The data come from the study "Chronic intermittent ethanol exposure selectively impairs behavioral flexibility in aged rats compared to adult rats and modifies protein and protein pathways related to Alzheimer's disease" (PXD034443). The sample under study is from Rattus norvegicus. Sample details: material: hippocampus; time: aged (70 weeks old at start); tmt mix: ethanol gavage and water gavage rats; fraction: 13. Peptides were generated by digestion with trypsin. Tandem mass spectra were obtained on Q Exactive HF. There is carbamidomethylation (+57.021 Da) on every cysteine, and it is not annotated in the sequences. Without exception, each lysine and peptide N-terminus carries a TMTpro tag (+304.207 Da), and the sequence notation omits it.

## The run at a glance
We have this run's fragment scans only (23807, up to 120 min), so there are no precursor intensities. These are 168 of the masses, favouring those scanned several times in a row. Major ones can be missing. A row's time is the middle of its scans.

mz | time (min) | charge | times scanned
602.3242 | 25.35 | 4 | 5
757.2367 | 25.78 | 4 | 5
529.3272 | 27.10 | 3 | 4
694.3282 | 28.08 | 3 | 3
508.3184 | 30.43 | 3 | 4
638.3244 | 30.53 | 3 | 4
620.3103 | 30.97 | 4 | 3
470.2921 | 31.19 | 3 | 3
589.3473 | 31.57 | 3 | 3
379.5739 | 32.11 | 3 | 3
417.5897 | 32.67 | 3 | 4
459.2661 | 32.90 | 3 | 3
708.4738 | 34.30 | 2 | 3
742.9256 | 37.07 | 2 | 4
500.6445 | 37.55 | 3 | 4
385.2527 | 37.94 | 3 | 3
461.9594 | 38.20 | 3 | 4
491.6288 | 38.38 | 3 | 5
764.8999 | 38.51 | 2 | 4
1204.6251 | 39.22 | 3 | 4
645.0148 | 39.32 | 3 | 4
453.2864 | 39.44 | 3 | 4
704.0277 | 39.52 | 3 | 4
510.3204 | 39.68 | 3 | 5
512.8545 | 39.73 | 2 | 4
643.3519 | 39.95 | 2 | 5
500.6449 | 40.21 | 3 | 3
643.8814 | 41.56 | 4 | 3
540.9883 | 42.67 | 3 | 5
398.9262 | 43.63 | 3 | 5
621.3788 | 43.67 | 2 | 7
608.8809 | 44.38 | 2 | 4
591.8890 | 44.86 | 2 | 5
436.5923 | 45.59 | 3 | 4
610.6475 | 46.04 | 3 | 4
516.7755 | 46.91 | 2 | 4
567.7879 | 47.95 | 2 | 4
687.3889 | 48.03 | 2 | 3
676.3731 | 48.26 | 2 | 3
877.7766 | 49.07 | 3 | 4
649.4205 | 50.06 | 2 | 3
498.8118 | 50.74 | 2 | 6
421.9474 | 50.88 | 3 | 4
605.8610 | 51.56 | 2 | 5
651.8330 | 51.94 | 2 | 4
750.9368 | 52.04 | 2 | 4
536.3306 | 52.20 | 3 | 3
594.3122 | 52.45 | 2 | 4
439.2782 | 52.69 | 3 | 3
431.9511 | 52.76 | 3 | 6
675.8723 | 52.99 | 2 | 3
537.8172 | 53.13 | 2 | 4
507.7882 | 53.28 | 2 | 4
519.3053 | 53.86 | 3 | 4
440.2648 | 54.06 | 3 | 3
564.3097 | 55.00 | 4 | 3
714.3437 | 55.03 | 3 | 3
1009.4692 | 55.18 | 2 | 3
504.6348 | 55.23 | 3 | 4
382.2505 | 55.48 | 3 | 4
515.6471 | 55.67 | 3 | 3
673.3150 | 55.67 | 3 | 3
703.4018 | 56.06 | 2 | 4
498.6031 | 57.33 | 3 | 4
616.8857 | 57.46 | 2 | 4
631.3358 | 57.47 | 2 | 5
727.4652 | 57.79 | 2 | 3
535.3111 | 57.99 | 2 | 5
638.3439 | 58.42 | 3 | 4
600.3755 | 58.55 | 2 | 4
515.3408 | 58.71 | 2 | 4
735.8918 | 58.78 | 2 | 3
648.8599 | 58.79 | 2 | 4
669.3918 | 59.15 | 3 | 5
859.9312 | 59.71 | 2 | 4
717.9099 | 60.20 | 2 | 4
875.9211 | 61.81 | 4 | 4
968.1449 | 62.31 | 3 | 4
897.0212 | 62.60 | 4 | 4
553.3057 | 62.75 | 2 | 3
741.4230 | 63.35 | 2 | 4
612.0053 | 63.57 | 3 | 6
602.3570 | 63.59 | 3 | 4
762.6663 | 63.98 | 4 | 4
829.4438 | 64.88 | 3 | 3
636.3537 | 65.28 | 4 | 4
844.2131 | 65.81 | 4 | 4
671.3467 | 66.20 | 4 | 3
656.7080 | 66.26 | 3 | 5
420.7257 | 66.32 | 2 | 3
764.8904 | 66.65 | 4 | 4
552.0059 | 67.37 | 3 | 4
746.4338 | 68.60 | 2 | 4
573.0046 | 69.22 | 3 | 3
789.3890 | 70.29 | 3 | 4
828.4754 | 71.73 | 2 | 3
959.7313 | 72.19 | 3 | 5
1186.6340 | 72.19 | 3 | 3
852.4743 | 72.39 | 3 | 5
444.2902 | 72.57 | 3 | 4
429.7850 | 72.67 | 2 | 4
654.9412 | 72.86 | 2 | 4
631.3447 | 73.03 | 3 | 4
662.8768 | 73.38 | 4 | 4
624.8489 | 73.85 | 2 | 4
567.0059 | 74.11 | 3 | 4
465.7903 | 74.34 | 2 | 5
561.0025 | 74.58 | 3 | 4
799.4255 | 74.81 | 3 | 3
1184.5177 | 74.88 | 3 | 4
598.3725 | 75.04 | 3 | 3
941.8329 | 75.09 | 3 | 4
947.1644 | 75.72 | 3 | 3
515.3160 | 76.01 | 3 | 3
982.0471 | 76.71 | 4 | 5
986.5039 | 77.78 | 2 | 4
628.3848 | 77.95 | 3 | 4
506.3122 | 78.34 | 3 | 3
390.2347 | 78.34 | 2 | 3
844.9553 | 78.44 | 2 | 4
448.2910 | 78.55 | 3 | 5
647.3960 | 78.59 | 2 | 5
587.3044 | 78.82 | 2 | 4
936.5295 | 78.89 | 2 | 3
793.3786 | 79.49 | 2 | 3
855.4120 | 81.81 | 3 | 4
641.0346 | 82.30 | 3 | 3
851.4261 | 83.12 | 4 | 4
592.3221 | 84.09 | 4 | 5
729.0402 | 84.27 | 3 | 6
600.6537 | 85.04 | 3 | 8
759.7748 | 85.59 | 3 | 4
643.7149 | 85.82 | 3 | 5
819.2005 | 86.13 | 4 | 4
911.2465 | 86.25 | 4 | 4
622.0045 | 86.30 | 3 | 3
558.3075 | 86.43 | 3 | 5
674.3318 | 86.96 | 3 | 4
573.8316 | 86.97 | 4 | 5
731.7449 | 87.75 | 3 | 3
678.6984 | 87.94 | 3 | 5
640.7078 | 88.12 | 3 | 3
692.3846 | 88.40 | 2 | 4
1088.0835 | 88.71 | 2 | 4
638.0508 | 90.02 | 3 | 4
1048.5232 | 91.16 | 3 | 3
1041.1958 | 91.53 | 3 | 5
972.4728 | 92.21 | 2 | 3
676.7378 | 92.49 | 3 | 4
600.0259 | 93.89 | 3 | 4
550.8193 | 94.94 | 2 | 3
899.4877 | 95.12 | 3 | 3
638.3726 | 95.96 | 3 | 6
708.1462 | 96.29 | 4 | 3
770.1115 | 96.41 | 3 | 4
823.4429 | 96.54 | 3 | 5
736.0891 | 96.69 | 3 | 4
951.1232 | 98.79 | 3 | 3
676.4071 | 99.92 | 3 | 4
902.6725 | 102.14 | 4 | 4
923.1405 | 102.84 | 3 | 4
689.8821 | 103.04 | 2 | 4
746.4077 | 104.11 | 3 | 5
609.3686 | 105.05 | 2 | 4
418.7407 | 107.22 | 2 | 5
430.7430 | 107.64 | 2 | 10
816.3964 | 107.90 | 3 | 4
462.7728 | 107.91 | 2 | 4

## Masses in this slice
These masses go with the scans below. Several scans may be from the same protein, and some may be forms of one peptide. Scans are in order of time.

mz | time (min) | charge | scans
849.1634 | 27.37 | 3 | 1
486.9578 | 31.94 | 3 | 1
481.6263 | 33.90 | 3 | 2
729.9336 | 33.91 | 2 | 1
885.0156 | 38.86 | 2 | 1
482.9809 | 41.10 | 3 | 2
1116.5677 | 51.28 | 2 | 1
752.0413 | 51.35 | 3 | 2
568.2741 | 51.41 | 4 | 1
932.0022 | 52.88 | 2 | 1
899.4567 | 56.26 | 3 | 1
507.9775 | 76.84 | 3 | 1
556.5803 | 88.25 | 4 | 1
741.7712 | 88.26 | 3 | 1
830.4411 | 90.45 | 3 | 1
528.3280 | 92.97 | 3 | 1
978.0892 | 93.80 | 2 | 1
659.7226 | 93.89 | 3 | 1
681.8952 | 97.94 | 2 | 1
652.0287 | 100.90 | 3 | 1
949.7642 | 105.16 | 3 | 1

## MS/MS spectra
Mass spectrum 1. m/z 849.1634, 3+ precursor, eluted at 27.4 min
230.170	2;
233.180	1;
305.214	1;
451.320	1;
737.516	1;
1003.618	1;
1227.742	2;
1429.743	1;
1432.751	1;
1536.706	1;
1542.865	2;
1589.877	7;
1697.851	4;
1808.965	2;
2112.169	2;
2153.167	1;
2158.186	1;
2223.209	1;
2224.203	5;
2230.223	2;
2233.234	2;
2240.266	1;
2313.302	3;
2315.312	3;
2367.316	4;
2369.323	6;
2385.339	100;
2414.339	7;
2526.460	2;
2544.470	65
Proposed peptide: KHEWEAHNKK + a sodium ion in place of a proton (+21.982 Da) (site open)
Assignment confidence: tentative, 40%
Alternatives: -
Marked peaks:
305.214: whole tag
451.320: y_1
737.516: b_1
1003.618: b_3
1542.865: y_7
1808.965: y_9

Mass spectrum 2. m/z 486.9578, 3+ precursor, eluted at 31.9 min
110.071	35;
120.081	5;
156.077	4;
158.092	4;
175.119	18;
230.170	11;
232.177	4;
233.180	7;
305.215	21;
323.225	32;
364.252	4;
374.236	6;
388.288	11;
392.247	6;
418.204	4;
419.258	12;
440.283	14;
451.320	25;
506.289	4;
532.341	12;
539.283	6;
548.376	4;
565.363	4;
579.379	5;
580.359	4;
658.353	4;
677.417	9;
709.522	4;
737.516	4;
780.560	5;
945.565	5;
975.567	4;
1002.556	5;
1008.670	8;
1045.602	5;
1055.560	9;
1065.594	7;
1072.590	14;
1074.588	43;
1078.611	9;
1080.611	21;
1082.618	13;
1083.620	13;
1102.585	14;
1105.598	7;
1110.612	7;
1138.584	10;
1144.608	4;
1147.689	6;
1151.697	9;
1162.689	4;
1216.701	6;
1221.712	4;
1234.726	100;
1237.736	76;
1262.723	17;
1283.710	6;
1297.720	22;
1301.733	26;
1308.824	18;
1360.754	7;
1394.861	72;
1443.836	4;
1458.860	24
Proposed peptide: KLTGM(ox)ER
Assignment confidence: good, 90%
Alternatives: -
Marked peaks:
158.092: y_1-NH3
175.119: y_1
305.215: whole tag
658.353: y_6-CH4SO
709.522: a_1
737.516: b_1
1008.670: b_4
1458.860: p

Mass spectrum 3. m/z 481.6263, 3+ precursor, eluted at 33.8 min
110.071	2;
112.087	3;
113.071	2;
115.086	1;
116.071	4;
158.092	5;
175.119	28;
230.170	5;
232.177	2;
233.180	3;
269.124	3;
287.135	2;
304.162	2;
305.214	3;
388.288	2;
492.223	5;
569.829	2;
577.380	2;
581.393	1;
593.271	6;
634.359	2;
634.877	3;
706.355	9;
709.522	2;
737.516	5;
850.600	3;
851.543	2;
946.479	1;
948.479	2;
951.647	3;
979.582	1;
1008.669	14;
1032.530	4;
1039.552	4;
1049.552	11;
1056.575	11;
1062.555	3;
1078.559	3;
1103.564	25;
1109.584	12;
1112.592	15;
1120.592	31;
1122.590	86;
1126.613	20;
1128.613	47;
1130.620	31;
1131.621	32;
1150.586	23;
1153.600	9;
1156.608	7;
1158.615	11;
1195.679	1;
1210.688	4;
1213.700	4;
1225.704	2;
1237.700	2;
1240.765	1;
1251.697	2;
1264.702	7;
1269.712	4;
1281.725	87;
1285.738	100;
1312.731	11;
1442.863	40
Relative to scan 2, the neutral mass is about 15.99 Da lighter. The peaks in common include that scan's b_1, b_4 and y_1.
Proposed peptide: KLTGMER
Assignment confidence: good, 90%
Alternatives: -
Marked peaks:
112.087: R-NH3 immonium
158.092: y_1-NH3
175.119: y_1
287.135: y_2-NH3
304.162: y_2
305.214: whole tag
492.223: y_4
593.271: y_5
634.877: b_6 2+
706.355: y_6
709.522: a_1
737.516: b_1
850.600: b_2
951.647: b_3
1008.669: b_4
1442.863: p

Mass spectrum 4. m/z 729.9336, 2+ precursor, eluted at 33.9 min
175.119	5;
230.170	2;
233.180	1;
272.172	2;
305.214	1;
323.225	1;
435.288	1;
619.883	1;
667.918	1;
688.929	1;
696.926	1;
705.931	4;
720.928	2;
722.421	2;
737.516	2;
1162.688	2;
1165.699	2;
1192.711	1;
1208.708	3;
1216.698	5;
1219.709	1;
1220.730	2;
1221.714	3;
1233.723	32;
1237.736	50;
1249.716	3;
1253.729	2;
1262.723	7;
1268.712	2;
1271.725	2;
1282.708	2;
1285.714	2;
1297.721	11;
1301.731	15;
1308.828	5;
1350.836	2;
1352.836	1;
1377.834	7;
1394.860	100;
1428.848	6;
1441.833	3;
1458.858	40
Proposed peptide: KLTGM(ox)ER
Assignment confidence: good, 90%
Alternatives: -
Marked peaks:
175.119: y_1
305.214: whole tag
720.928: p-H2O 2+
737.516: b_1
1458.858: p

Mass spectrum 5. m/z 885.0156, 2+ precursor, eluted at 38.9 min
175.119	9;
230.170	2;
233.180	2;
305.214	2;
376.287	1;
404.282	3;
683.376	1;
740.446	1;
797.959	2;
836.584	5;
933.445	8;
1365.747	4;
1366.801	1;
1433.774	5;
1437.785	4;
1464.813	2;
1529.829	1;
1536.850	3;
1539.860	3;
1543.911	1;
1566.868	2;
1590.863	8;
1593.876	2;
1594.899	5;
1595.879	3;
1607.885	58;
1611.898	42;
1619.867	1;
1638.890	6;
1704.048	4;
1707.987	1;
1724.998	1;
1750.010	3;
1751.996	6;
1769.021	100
Proposed peptide: VKPTNSMIDR
Assignment confidence: good, 90%
Alternatives: -
Marked peaks:
175.119: y_1
305.214: whole tag
376.287: a_1
404.282: b_1
683.376: y_9 2+
740.446: b_8 2+
797.959: b_9 2+
836.584: b_2
933.445: y_8
1365.747: y_9
1366.801: b_7
1594.899: b_9
1769.021: p

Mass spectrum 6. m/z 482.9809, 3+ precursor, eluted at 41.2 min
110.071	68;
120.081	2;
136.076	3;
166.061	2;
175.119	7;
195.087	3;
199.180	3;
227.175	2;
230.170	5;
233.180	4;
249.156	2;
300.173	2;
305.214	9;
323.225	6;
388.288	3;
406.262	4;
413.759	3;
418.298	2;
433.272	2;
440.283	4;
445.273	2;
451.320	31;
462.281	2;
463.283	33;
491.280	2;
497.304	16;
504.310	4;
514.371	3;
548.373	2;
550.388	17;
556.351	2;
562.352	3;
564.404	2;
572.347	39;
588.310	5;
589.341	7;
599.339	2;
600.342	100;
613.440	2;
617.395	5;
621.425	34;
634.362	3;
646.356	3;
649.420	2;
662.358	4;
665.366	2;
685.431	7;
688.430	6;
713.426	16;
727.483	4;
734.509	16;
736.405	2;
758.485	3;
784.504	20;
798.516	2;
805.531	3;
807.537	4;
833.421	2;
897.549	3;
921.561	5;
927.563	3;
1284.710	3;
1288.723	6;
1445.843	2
Proposed peptide: TGHIIAVK
Assignment confidence: firm, 99%
Alternatives: -
Marked peaks:
110.071: H immonium
195.087: internal GH
199.180: internal II-CO
227.175: internal II
305.214: whole tag
406.262: b_1
413.759: b_5 2+
445.273: b_2-H2O
451.320: y_1
463.283: b_2
550.388: y_2
572.347: a_3
600.342: b_3
621.425: y_3
685.431: a_4
713.426: b_4
734.509: y_4
897.549: b_6

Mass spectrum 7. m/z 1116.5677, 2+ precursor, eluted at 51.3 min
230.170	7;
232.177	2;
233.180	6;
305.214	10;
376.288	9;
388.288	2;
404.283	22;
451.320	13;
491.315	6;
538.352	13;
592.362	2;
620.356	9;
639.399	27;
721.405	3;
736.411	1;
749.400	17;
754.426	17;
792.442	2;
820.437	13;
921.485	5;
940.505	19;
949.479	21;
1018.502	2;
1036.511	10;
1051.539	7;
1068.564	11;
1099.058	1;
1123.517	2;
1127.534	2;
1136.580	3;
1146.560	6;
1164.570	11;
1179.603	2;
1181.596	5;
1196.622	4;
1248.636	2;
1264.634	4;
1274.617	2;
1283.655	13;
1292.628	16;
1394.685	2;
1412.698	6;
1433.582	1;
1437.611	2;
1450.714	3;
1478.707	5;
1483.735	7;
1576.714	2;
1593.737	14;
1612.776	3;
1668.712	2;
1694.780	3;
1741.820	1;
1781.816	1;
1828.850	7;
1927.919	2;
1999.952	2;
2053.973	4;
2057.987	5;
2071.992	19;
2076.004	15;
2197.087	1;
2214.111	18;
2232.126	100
Proposed peptide: VSEEAESQQWDTSK
Assignment confidence: firm, 99%
Alternatives: -
Marked peaks:
305.214: whole tag
376.288: a_1
404.283: b_1
451.320: y_1
491.315: b_2
538.352: y_2
592.362: a_3
620.356: b_3
639.399: y_3
721.405: a_4
736.411: y_4-H2O
749.400: b_4
754.426: y_4
792.442: a_5
820.437: b_5
921.485: a_6
940.505: y_5
949.479: b_6
1018.502: b_7-H2O
1036.511: b_7
1051.539: y_6-NH3
1068.564: y_6
1136.580: a_8
1146.560: b_8-H2O
1164.570: b_8
1179.603: y_7-NH3
1196.622: y_7
1264.634: a_9
1274.617: b_9-H2O
1283.655: y_8
1292.628: b_9
1394.685: y_9-H2O
1412.698: y_9
1450.714: a_10
1478.707: b_10
1483.735: y_10
1576.714: b_11-NH3
1593.737: b_11
1612.776: y_11
1694.780: b_12
1741.820: y_12
1781.816: b_13
1828.850: y_13
2232.126: p

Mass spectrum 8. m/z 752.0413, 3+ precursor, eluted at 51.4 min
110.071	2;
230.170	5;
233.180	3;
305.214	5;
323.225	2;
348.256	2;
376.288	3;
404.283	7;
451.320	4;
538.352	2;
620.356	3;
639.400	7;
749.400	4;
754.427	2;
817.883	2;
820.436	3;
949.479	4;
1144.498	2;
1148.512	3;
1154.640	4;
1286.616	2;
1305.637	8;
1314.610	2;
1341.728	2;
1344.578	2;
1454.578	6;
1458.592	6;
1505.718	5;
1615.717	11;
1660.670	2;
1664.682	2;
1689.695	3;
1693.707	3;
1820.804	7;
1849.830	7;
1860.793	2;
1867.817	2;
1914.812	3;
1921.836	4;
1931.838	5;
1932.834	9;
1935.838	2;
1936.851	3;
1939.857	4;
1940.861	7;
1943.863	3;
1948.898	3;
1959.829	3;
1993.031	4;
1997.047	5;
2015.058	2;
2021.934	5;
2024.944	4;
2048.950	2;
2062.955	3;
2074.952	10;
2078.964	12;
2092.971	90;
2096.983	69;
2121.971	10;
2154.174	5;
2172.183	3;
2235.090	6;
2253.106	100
Proposed peptide: unidentified

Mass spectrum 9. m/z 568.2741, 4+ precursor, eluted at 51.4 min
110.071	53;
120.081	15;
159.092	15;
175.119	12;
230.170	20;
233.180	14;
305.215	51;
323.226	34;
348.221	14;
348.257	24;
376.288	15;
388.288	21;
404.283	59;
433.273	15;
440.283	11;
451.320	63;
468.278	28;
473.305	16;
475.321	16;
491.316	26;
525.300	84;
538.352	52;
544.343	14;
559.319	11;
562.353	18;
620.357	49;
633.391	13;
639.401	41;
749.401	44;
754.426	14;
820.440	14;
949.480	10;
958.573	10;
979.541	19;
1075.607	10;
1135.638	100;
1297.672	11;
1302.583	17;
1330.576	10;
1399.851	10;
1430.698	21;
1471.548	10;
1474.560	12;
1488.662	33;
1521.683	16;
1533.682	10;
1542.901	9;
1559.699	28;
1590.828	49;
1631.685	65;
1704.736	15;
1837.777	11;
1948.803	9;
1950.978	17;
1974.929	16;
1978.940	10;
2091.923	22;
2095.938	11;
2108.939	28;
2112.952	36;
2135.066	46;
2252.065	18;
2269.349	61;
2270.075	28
Compared with scan 7, this peptide measures about 37.95 Da heavier. The peaks in common include that scan's b_2, b_3, b_4, b_5, y_1, y_2, y_3 and y_4. Moved by the same mass: that scan's b_9 to 1330.576, b_11 to 1631.685, y_10 to 1521.683.
Proposed peptide: VSEEAESQQWDTSK with a calcium ion in place of two protons (+37.947 Da); the site is not settled
Assignment confidence: good, 90%
Alternatives: -
Marked peaks:
159.092: W immonium
305.215: whole tag
376.288: a_1
404.283: b_1
451.320: y_1
473.305: b_2-H2O
491.316: b_2
538.352: y_2
620.357: b_3
639.401: y_3
749.401: b_4
754.426: y_4
820.440: b_5
1302.583: a_9
1330.576: b_9
1521.683: y_10
1631.685: b_11
2270.075: p

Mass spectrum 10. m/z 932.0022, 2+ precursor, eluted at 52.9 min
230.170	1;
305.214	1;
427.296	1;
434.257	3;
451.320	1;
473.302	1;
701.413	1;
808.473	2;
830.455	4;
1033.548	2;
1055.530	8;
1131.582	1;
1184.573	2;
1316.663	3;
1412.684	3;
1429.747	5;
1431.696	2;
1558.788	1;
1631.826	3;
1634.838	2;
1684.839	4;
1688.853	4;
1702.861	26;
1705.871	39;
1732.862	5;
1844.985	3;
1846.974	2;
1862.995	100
Proposed peptide: EIGQSVDEVEK with a sodium ion in place of a proton (+21.982 Da); the site is not settled
Assignment confidence: tentative, 40%
Alternatives: -
Marked peaks:
305.214: whole tag
434.257: b_1
451.320: y_1
808.473: y_4
1055.530: b_7
1131.582: y_7
1184.573: b_8
1316.663: y_9
1412.684: b_10
1429.747: y_10
1862.995: p

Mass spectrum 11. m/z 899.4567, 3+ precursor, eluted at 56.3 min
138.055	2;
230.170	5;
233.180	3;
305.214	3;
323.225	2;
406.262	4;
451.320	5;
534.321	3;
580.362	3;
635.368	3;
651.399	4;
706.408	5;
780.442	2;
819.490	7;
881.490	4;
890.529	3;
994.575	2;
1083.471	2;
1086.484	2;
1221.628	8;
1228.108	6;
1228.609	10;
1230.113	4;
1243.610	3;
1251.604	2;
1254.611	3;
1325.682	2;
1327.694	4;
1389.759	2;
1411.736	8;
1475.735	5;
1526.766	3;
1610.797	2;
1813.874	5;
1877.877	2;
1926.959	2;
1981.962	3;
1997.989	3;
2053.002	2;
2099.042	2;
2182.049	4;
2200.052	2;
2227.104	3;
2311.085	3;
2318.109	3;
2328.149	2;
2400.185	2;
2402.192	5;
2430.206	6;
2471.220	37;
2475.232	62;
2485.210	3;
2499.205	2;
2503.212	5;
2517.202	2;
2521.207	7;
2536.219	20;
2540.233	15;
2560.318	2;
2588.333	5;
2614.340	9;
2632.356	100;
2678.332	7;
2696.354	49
Proposed peptide: TQTAIASEDM(ox)PNTLTEAEK with a sodium ion in place of a proton (+21.982 Da); the site is not settled
Assignment confidence: tentative, 40%
Alternatives: -
Marked peaks:
305.214: whole tag
406.262: b_1
451.320: y_1
534.321: b_2
580.362: y_2
635.368: b_3
651.399: y_3
706.408: b_4
780.442: y_4
819.490: b_5
881.490: y_5
890.529: b_6
994.575: y_6
1243.610: b_9
1389.759: y_10-CH4SO
1526.766: y_11-CH4SO
1813.874: y_14-CH4SO
1877.877: y_14
1926.959: y_15-CH4SO
1981.962: b_16-CH4SO
1997.989: y_16-CH4SO
2053.002: b_17-CH4SO
2099.042: y_17-CH4SO
2182.049: b_18-CH4SO
2227.104: y_18-CH4SO
2696.354: p

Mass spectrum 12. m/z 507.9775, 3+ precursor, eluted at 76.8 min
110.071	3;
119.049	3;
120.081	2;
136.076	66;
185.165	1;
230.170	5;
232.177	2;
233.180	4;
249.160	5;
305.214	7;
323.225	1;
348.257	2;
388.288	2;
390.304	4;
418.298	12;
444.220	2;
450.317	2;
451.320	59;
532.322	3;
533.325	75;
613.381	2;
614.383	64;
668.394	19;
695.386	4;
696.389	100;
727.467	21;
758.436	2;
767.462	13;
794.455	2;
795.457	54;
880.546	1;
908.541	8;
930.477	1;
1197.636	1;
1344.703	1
Proposed peptide: IDYVLYK
Assignment confidence: firm, 99%
Alternatives: -
Marked peaks:
136.076: Y immonium
305.214: whole tag
390.304: a_1
418.298: b_1
451.320: y_1
533.325: b_2
614.383: y_2
668.394: a_3
696.389: b_3
727.467: y_3
767.462: a_4
795.457: b_4
880.546: a_5
908.541: b_5

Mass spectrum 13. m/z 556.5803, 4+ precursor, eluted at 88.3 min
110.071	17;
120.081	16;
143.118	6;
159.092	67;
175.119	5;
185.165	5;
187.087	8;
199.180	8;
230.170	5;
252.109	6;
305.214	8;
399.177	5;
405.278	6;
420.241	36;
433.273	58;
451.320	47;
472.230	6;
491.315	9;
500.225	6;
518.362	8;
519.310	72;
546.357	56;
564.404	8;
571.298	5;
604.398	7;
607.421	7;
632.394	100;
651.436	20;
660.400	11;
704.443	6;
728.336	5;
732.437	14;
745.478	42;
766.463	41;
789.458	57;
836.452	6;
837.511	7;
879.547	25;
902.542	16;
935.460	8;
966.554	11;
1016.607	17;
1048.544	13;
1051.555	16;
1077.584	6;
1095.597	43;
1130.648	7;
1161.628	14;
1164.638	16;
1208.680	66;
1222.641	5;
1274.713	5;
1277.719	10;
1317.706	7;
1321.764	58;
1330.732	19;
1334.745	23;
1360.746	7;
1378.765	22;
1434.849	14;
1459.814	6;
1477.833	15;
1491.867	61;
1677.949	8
Proposed peptide: QLWGLLIEETEKR
Assignment confidence: firm, 99%
Alternatives: -
Marked peaks:
159.092: W immonium
175.119: y_1
305.214: whole tag
405.278: a_1
420.241: y_11 4+
433.273: b_1
518.362: a_2
546.357: b_2
607.421: y_2
704.443: a_3
732.437: b_3
789.458: b_4
837.511: y_4
902.542: b_5
966.554: y_5
1077.584: y_6-H2O
1095.597: y_6
1208.680: y_7
1321.764: y_8
1434.849: y_9
1491.867: y_10
1677.949: y_11

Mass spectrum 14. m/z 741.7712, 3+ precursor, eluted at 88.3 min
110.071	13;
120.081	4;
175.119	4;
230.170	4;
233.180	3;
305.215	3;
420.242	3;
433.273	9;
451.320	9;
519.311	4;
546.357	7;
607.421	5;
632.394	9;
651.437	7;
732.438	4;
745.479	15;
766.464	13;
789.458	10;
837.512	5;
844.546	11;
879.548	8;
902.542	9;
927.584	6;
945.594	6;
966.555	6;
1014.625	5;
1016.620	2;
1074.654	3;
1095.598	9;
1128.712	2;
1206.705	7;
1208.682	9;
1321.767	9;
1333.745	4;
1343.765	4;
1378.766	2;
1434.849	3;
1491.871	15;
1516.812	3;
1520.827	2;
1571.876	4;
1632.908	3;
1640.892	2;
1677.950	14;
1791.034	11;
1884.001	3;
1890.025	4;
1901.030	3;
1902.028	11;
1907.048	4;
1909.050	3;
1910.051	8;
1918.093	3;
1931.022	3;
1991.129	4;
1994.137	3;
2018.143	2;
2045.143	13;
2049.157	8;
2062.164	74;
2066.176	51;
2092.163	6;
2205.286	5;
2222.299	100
The same neutral mass as scan 13, at another charge and at about the same time. Recurring here: scan 13's y_4, y_5, y_6, y_7, y_8, y_9, y_10 and y_11.
Proposed peptide: QLWGLLIEETEKR
Assignment confidence: firm, 99%
Alternatives: -
Marked peaks:
175.119: y_1
305.215: whole tag
433.273: b_1
546.357: b_2
607.421: y_2
732.438: b_3
789.458: b_4
837.512: y_4
902.542: b_5
966.555: y_5
1095.598: y_6
1128.712: b_7
1208.682: y_7
1321.767: y_8
1434.849: y_9
1491.871: y_10
1677.950: y_11
1791.034: y_12

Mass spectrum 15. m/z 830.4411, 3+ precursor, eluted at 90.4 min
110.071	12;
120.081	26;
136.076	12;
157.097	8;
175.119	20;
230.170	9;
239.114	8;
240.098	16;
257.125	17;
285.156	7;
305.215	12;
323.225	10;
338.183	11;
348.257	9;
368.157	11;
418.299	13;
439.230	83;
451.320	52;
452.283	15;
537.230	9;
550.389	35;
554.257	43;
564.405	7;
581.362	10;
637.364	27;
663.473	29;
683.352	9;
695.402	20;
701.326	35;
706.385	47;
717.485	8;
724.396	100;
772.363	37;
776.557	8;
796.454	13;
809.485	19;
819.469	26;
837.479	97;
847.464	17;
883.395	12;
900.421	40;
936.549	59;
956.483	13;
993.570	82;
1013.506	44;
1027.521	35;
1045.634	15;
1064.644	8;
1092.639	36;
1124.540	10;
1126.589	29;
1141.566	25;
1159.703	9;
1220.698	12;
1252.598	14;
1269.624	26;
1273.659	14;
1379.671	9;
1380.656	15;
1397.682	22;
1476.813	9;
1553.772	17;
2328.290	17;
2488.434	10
Proposed peptide: FANSLVGVQQQLQAFN(deam)TYR
Assignment confidence: firm, 99%
Alternatives: -
Marked peaks:
120.081: F immonium
136.076: Y immonium
157.097: internal VG
175.119: y_1
257.125: internal QQ
285.156: internal GVQ
305.215: whole tag
338.183: y_2
439.230: y_3
452.283: b_1
537.230: y_4-NH3
554.257: y_4
637.364: b_3
701.326: y_5
706.385: b_4-H2O
724.396: b_4
772.363: y_6
809.485: a_5
819.469: b_5-H2O
837.479: b_5
883.395: y_7-NH3
900.421: y_7
936.549: b_6
993.570: b_7
1013.506: y_8
1064.644: a_8
1092.639: b_8
1124.540: y_9-NH3
1141.566: y_9
1220.698: b_9
1252.598: y_10-NH3
1269.624: y_10
1379.671: y_11-H2O
1380.656: y_11-NH3
1397.682: y_11
1476.813: b_11
1553.772: y_13

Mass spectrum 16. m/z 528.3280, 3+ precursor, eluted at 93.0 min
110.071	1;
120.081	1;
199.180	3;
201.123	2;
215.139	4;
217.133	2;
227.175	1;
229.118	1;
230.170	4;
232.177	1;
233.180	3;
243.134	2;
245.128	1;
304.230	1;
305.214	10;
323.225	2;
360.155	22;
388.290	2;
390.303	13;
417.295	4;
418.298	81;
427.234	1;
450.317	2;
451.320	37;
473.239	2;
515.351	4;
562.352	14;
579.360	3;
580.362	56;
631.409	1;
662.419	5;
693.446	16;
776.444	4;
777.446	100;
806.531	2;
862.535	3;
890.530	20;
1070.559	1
Proposed peptide: IPFDLLEK
Assignment confidence: firm, 99%
Alternatives: -
Marked peaks:
120.081: F immonium
199.180: internal LL-CO
201.123: internal DL-CO
215.139: internal LE-CO
217.133: internal PF-CO
227.175: internal LL
229.118: internal DL
243.134: internal LE
245.128: internal PF
305.214: whole tag
360.155: internal PFD
390.303: a_1
418.298: b_1
451.320: y_1
473.239: internal PFDL
515.351: b_2
562.352: y_2-H2O
580.362: y_2
662.419: b_3
693.446: y_3
777.446: b_4
806.531: y_4
862.535: a_5
890.530: b_5

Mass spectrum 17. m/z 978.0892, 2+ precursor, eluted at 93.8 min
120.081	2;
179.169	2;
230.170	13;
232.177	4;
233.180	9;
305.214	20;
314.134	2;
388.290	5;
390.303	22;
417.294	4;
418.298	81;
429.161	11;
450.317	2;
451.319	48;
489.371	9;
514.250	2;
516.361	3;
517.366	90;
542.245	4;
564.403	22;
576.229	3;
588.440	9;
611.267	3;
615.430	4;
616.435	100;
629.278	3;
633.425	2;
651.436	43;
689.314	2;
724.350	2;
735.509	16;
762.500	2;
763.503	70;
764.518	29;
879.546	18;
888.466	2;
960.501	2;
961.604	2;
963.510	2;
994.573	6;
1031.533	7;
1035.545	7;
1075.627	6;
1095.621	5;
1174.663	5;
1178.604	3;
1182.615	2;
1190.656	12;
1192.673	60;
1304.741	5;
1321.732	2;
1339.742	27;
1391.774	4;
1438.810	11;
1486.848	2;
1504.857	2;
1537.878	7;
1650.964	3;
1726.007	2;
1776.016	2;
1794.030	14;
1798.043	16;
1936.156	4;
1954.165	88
Proposed peptide: LVVFPTDDISLK
Assignment confidence: firm, 99%
Alternatives: -
Marked peaks:
120.081: F immonium
305.214: whole tag
314.134: internal PTD
390.303: a_1
418.298: b_1
429.161: internal PTDD
451.319: y_1
489.371: a_2
517.366: b_2
542.245: internal PTDDI
564.403: y_2
588.440: a_3
616.435: b_3
629.278: internal PTDDIS
633.425: y_3-H2O
651.436: y_3
735.509: a_4
763.503: b_4
764.518: y_4
879.546: y_5
961.604: b_6
994.573: y_6
1095.621: y_7
1174.663: y_8-H2O
1192.673: y_8
1304.741: b_9
1321.732: y_9-H2O
1339.742: y_9
1391.774: b_10
1438.810: y_10
1486.848: b_11-H2O
1504.857: b_11
1537.878: y_11

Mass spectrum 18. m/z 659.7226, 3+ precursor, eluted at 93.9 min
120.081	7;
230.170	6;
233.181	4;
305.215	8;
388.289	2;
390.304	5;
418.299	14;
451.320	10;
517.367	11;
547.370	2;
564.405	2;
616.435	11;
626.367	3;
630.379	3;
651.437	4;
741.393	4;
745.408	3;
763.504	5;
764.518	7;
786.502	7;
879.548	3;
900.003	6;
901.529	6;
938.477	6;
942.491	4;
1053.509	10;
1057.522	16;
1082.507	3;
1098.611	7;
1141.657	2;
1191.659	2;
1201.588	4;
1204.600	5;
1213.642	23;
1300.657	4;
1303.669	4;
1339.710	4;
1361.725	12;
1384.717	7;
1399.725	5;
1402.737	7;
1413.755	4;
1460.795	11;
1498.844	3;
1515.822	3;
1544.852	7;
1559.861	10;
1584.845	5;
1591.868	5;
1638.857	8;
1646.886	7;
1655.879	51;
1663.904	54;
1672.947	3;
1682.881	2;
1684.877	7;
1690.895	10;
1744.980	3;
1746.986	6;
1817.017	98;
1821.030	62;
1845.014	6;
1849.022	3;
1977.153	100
Compared with scan 17, the neutral mass is about 21.98 Da heavier. Recurring here: that scan's b_2, b_3, b_4, y_1, y_2, y_3, y_4 and y_5. Moved by the same mass: that scan's b_10 to 1413.755, y_9 to 1361.725, y_10 to 1460.795, y_11 to 1559.861.
Proposed peptide: LVVFPTDDISLK plus a sodium ion in place of a proton (+21.982 Da), site not determined
Assignment confidence: good, 90%
Alternatives: -
Marked peaks:
120.081: F immonium
305.215: whole tag
390.304: a_1
418.299: b_1
451.320: y_1
517.367: b_2
564.405: y_2
616.435: b_3
651.437: y_3
763.504: b_4
764.518: y_4
879.548: y_5
1098.611: b_7
1213.642: b_8
1361.725: y_9
1413.755: b_10
1460.795: y_10
1559.861: y_11
1977.153: p

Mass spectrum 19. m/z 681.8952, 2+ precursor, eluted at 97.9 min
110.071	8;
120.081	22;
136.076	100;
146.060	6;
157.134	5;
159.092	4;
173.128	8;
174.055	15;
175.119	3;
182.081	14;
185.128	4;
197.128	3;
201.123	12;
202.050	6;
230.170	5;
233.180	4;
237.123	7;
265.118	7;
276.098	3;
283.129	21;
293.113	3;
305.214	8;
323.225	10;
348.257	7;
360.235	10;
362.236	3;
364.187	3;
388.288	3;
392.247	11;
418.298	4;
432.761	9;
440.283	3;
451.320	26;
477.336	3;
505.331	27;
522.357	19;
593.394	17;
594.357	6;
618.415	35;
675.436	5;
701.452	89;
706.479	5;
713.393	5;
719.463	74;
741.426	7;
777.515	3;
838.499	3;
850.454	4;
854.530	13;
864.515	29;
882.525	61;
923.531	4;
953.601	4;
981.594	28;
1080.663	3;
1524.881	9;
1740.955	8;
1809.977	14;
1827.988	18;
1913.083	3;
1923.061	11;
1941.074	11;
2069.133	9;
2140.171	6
Proposed peptide: SIITYVVTY
Assignment confidence: firm, 99%
Alternatives: -
Marked peaks:
136.076: Y immonium
173.128: internal VT-CO
182.081: y_1
201.123: internal VT
265.118: y_2-H2O
283.129: y_2
305.214: whole tag
364.187: y_3-H2O
392.247: b_1
477.336: a_2
505.331: b_2
618.415: b_3
701.452: b_4-H2O
719.463: b_4
854.530: a_5
864.515: b_5-H2O
882.525: b_5
953.601: a_6
981.594: b_6
1080.663: b_7

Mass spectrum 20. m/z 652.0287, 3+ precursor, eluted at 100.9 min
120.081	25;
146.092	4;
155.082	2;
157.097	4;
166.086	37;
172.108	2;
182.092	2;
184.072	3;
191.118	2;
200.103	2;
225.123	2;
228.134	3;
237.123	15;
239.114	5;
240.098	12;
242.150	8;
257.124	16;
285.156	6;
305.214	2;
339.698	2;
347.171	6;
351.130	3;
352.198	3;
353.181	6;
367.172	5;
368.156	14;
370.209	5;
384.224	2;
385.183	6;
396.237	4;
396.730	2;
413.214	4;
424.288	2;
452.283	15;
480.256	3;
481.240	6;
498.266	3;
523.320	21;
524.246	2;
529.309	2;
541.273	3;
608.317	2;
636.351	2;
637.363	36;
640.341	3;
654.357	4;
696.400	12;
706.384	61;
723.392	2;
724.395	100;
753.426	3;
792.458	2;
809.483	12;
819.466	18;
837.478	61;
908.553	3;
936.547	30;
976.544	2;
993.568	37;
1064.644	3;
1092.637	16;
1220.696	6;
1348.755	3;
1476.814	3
Compared with scan 15, the neutral mass is about 535.24 Da lighter. Recurring here: that scan's b_3, b_4, b_5, b_6, b_7, b_8, b_9 and b_11. Shifted by that mass: scan 15's y_5 to 166.086 (y_1 here), y_6 to 237.123 (y_2 here).
Proposed peptide: FANSLVGVQQQLQAF
Assignment confidence: firm, 99%
Alternatives: -
Marked peaks:
120.081: F immonium
157.097: internal VG
166.086: y_1
172.108: internal QA-CO
200.103: internal QA
228.134: internal VQ
237.123: y_2
242.150: internal QL
257.124: internal QQ
285.156: internal GVQ
305.214: whole tag
347.171: y_3-H2O
370.209: internal QQL
384.224: internal VGVQ
385.183: internal QQQ
413.214: internal GVQQ
424.288: a_1
452.283: b_1
498.266: internal QQQL
523.320: b_2
637.363: b_3
696.400: a_4
706.384: b_4-H2O
724.395: b_4
809.483: a_5
819.466: b_5-H2O
837.478: b_5
908.553: a_6
936.547: b_6
976.544: b_7-NH3
993.568: b_7
1064.644: a_8
1092.637: b_8
1220.696: b_9
1348.755: b_10
1476.814: b_11

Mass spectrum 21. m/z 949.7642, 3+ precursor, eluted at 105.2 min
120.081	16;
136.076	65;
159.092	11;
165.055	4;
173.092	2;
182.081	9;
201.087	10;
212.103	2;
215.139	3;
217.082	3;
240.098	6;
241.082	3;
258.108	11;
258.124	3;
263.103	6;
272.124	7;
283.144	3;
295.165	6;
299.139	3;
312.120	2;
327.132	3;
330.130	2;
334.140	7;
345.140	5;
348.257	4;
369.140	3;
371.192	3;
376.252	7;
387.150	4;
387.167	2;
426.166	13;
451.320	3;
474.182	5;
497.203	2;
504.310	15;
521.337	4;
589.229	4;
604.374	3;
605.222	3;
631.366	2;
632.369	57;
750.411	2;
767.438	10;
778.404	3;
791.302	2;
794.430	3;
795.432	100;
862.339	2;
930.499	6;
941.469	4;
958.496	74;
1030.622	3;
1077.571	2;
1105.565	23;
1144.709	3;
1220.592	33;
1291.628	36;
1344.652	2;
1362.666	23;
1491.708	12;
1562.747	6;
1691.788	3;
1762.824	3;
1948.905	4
Proposed peptide: AQQYYFDAAEAEAWMSEQELY
Assignment confidence: firm, 99%
Alternatives: -
Marked peaks:
120.081: F immonium
136.076: Y immonium
159.092: W immonium
173.092: internal AE-CO
182.081: y_1
201.087: internal AE
217.082: internal SE
240.098: internal EQ-H2O
258.108: internal EQ
258.124: internal AW
263.103: internal FD
272.124: internal AAE
295.165: y_2
299.139: internal YY-CO
312.120: internal EAE-H2O
327.132: internal YY
330.130: internal EAE
334.140: internal FDA
345.140: internal SEQ
348.257: a_1
369.140: internal EQE-H2O
371.192: internal QEL
376.252: b_1
387.150: internal EQE
387.167: internal EAW
426.166: internal YFD
474.182: internal SEQE
497.203: internal YFDA
504.310: b_2
589.229: internal YYFD
604.374: a_3
632.369: b_3
767.438: a_4
778.404: b_4-NH3
795.432: b_4
930.499: a_5
941.469: b_5-NH3
958.496: b_5
1077.571: a_6
1105.565: b_6
1220.592: b_7
1291.628: b_8
1344.652: b_9-H2O
1362.666: b_9
1491.708: b_10
1562.747: b_11
1691.788: b_12
1762.824: b_13
1948.905: b_14

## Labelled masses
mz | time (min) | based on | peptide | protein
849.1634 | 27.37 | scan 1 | KHEWEAHNKK plus a sodium ion in place of a proton (+21.982 Da), site not determined (only a guess) | Sptbn1, if the peptide is right
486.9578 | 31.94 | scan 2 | KLTGM(ox)ER | Sptbn1
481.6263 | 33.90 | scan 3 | KLTGMER | Sptbn1
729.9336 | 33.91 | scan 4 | KLTGM(ox)ER | Sptbn1
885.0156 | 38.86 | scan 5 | VKPTNSMIDR | L1cam
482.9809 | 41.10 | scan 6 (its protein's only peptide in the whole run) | TGHIIAVK | Map2k7 (rests on one peptide)
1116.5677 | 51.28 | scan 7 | VSEEAESQQWDTSK | Sptbn1
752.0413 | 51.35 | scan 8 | unassigned | -
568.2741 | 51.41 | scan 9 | VSEEAESQQWDTSK plus a calcium ion in place of two protons (+37.947 Da), site not determined | Sptbn1
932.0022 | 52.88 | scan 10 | EIGQSVDEVEK plus a sodium ion in place of a proton (+21.982 Da), site not determined (only a guess) | Sptbn1, if the peptide is right
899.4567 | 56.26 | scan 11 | TQTAIASEDM(ox)PNTLTEAEK with a sodium ion in place of a proton (+21.982 Da); the site is not settled (only a guess) | Sptbn1, if the peptide is right
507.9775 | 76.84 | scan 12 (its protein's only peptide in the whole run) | IDYVLYK | Smpd2 (rests on one peptide)
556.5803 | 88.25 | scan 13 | QLWGLLIEETEKR | Sptbn1
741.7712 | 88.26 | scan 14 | QLWGLLIEETEKR | Sptbn1
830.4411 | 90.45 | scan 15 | FANSLVGVQQQLQAFN(deam)TYR | Sptbn1
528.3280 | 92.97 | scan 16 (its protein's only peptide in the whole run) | IPFDLLEK | Gigyf2 (rests on one peptide)
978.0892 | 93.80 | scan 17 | LVVFPTDDISLK | L1cam
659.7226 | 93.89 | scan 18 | LVVFPTDDISLK, carrying a sodium ion in place of a proton (+21.982 Da) at an undetermined site | L1cam
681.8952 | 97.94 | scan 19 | SIITYVVTY | Sptbn1
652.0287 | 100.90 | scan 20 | FANSLVGVQQQLQAF | Sptbn1
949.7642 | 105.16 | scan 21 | AQQYYFDAAEAEAWMSEQELY | Sptbn1

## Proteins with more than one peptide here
- Scans 2, 3, 4, 7, 9, 13, 14, 15, 19, 20 and 21: 7 peptides of Spectrin beta chain (Sptbn1, A6JQC5). These scans cover residues 265-273, 330-348, 997-1003, 1572-1584, 1594-1614 and 2109-2122 of its 2363 residues. Scans 1, 10 and 11 may belong here too.
- Scans 5, 17 and 18: 2 peptides of Neural cell adhesion molecule L1 (L1cam, Q05695). These scans cover residues 45-56 and 228-237 of its 1259 residues.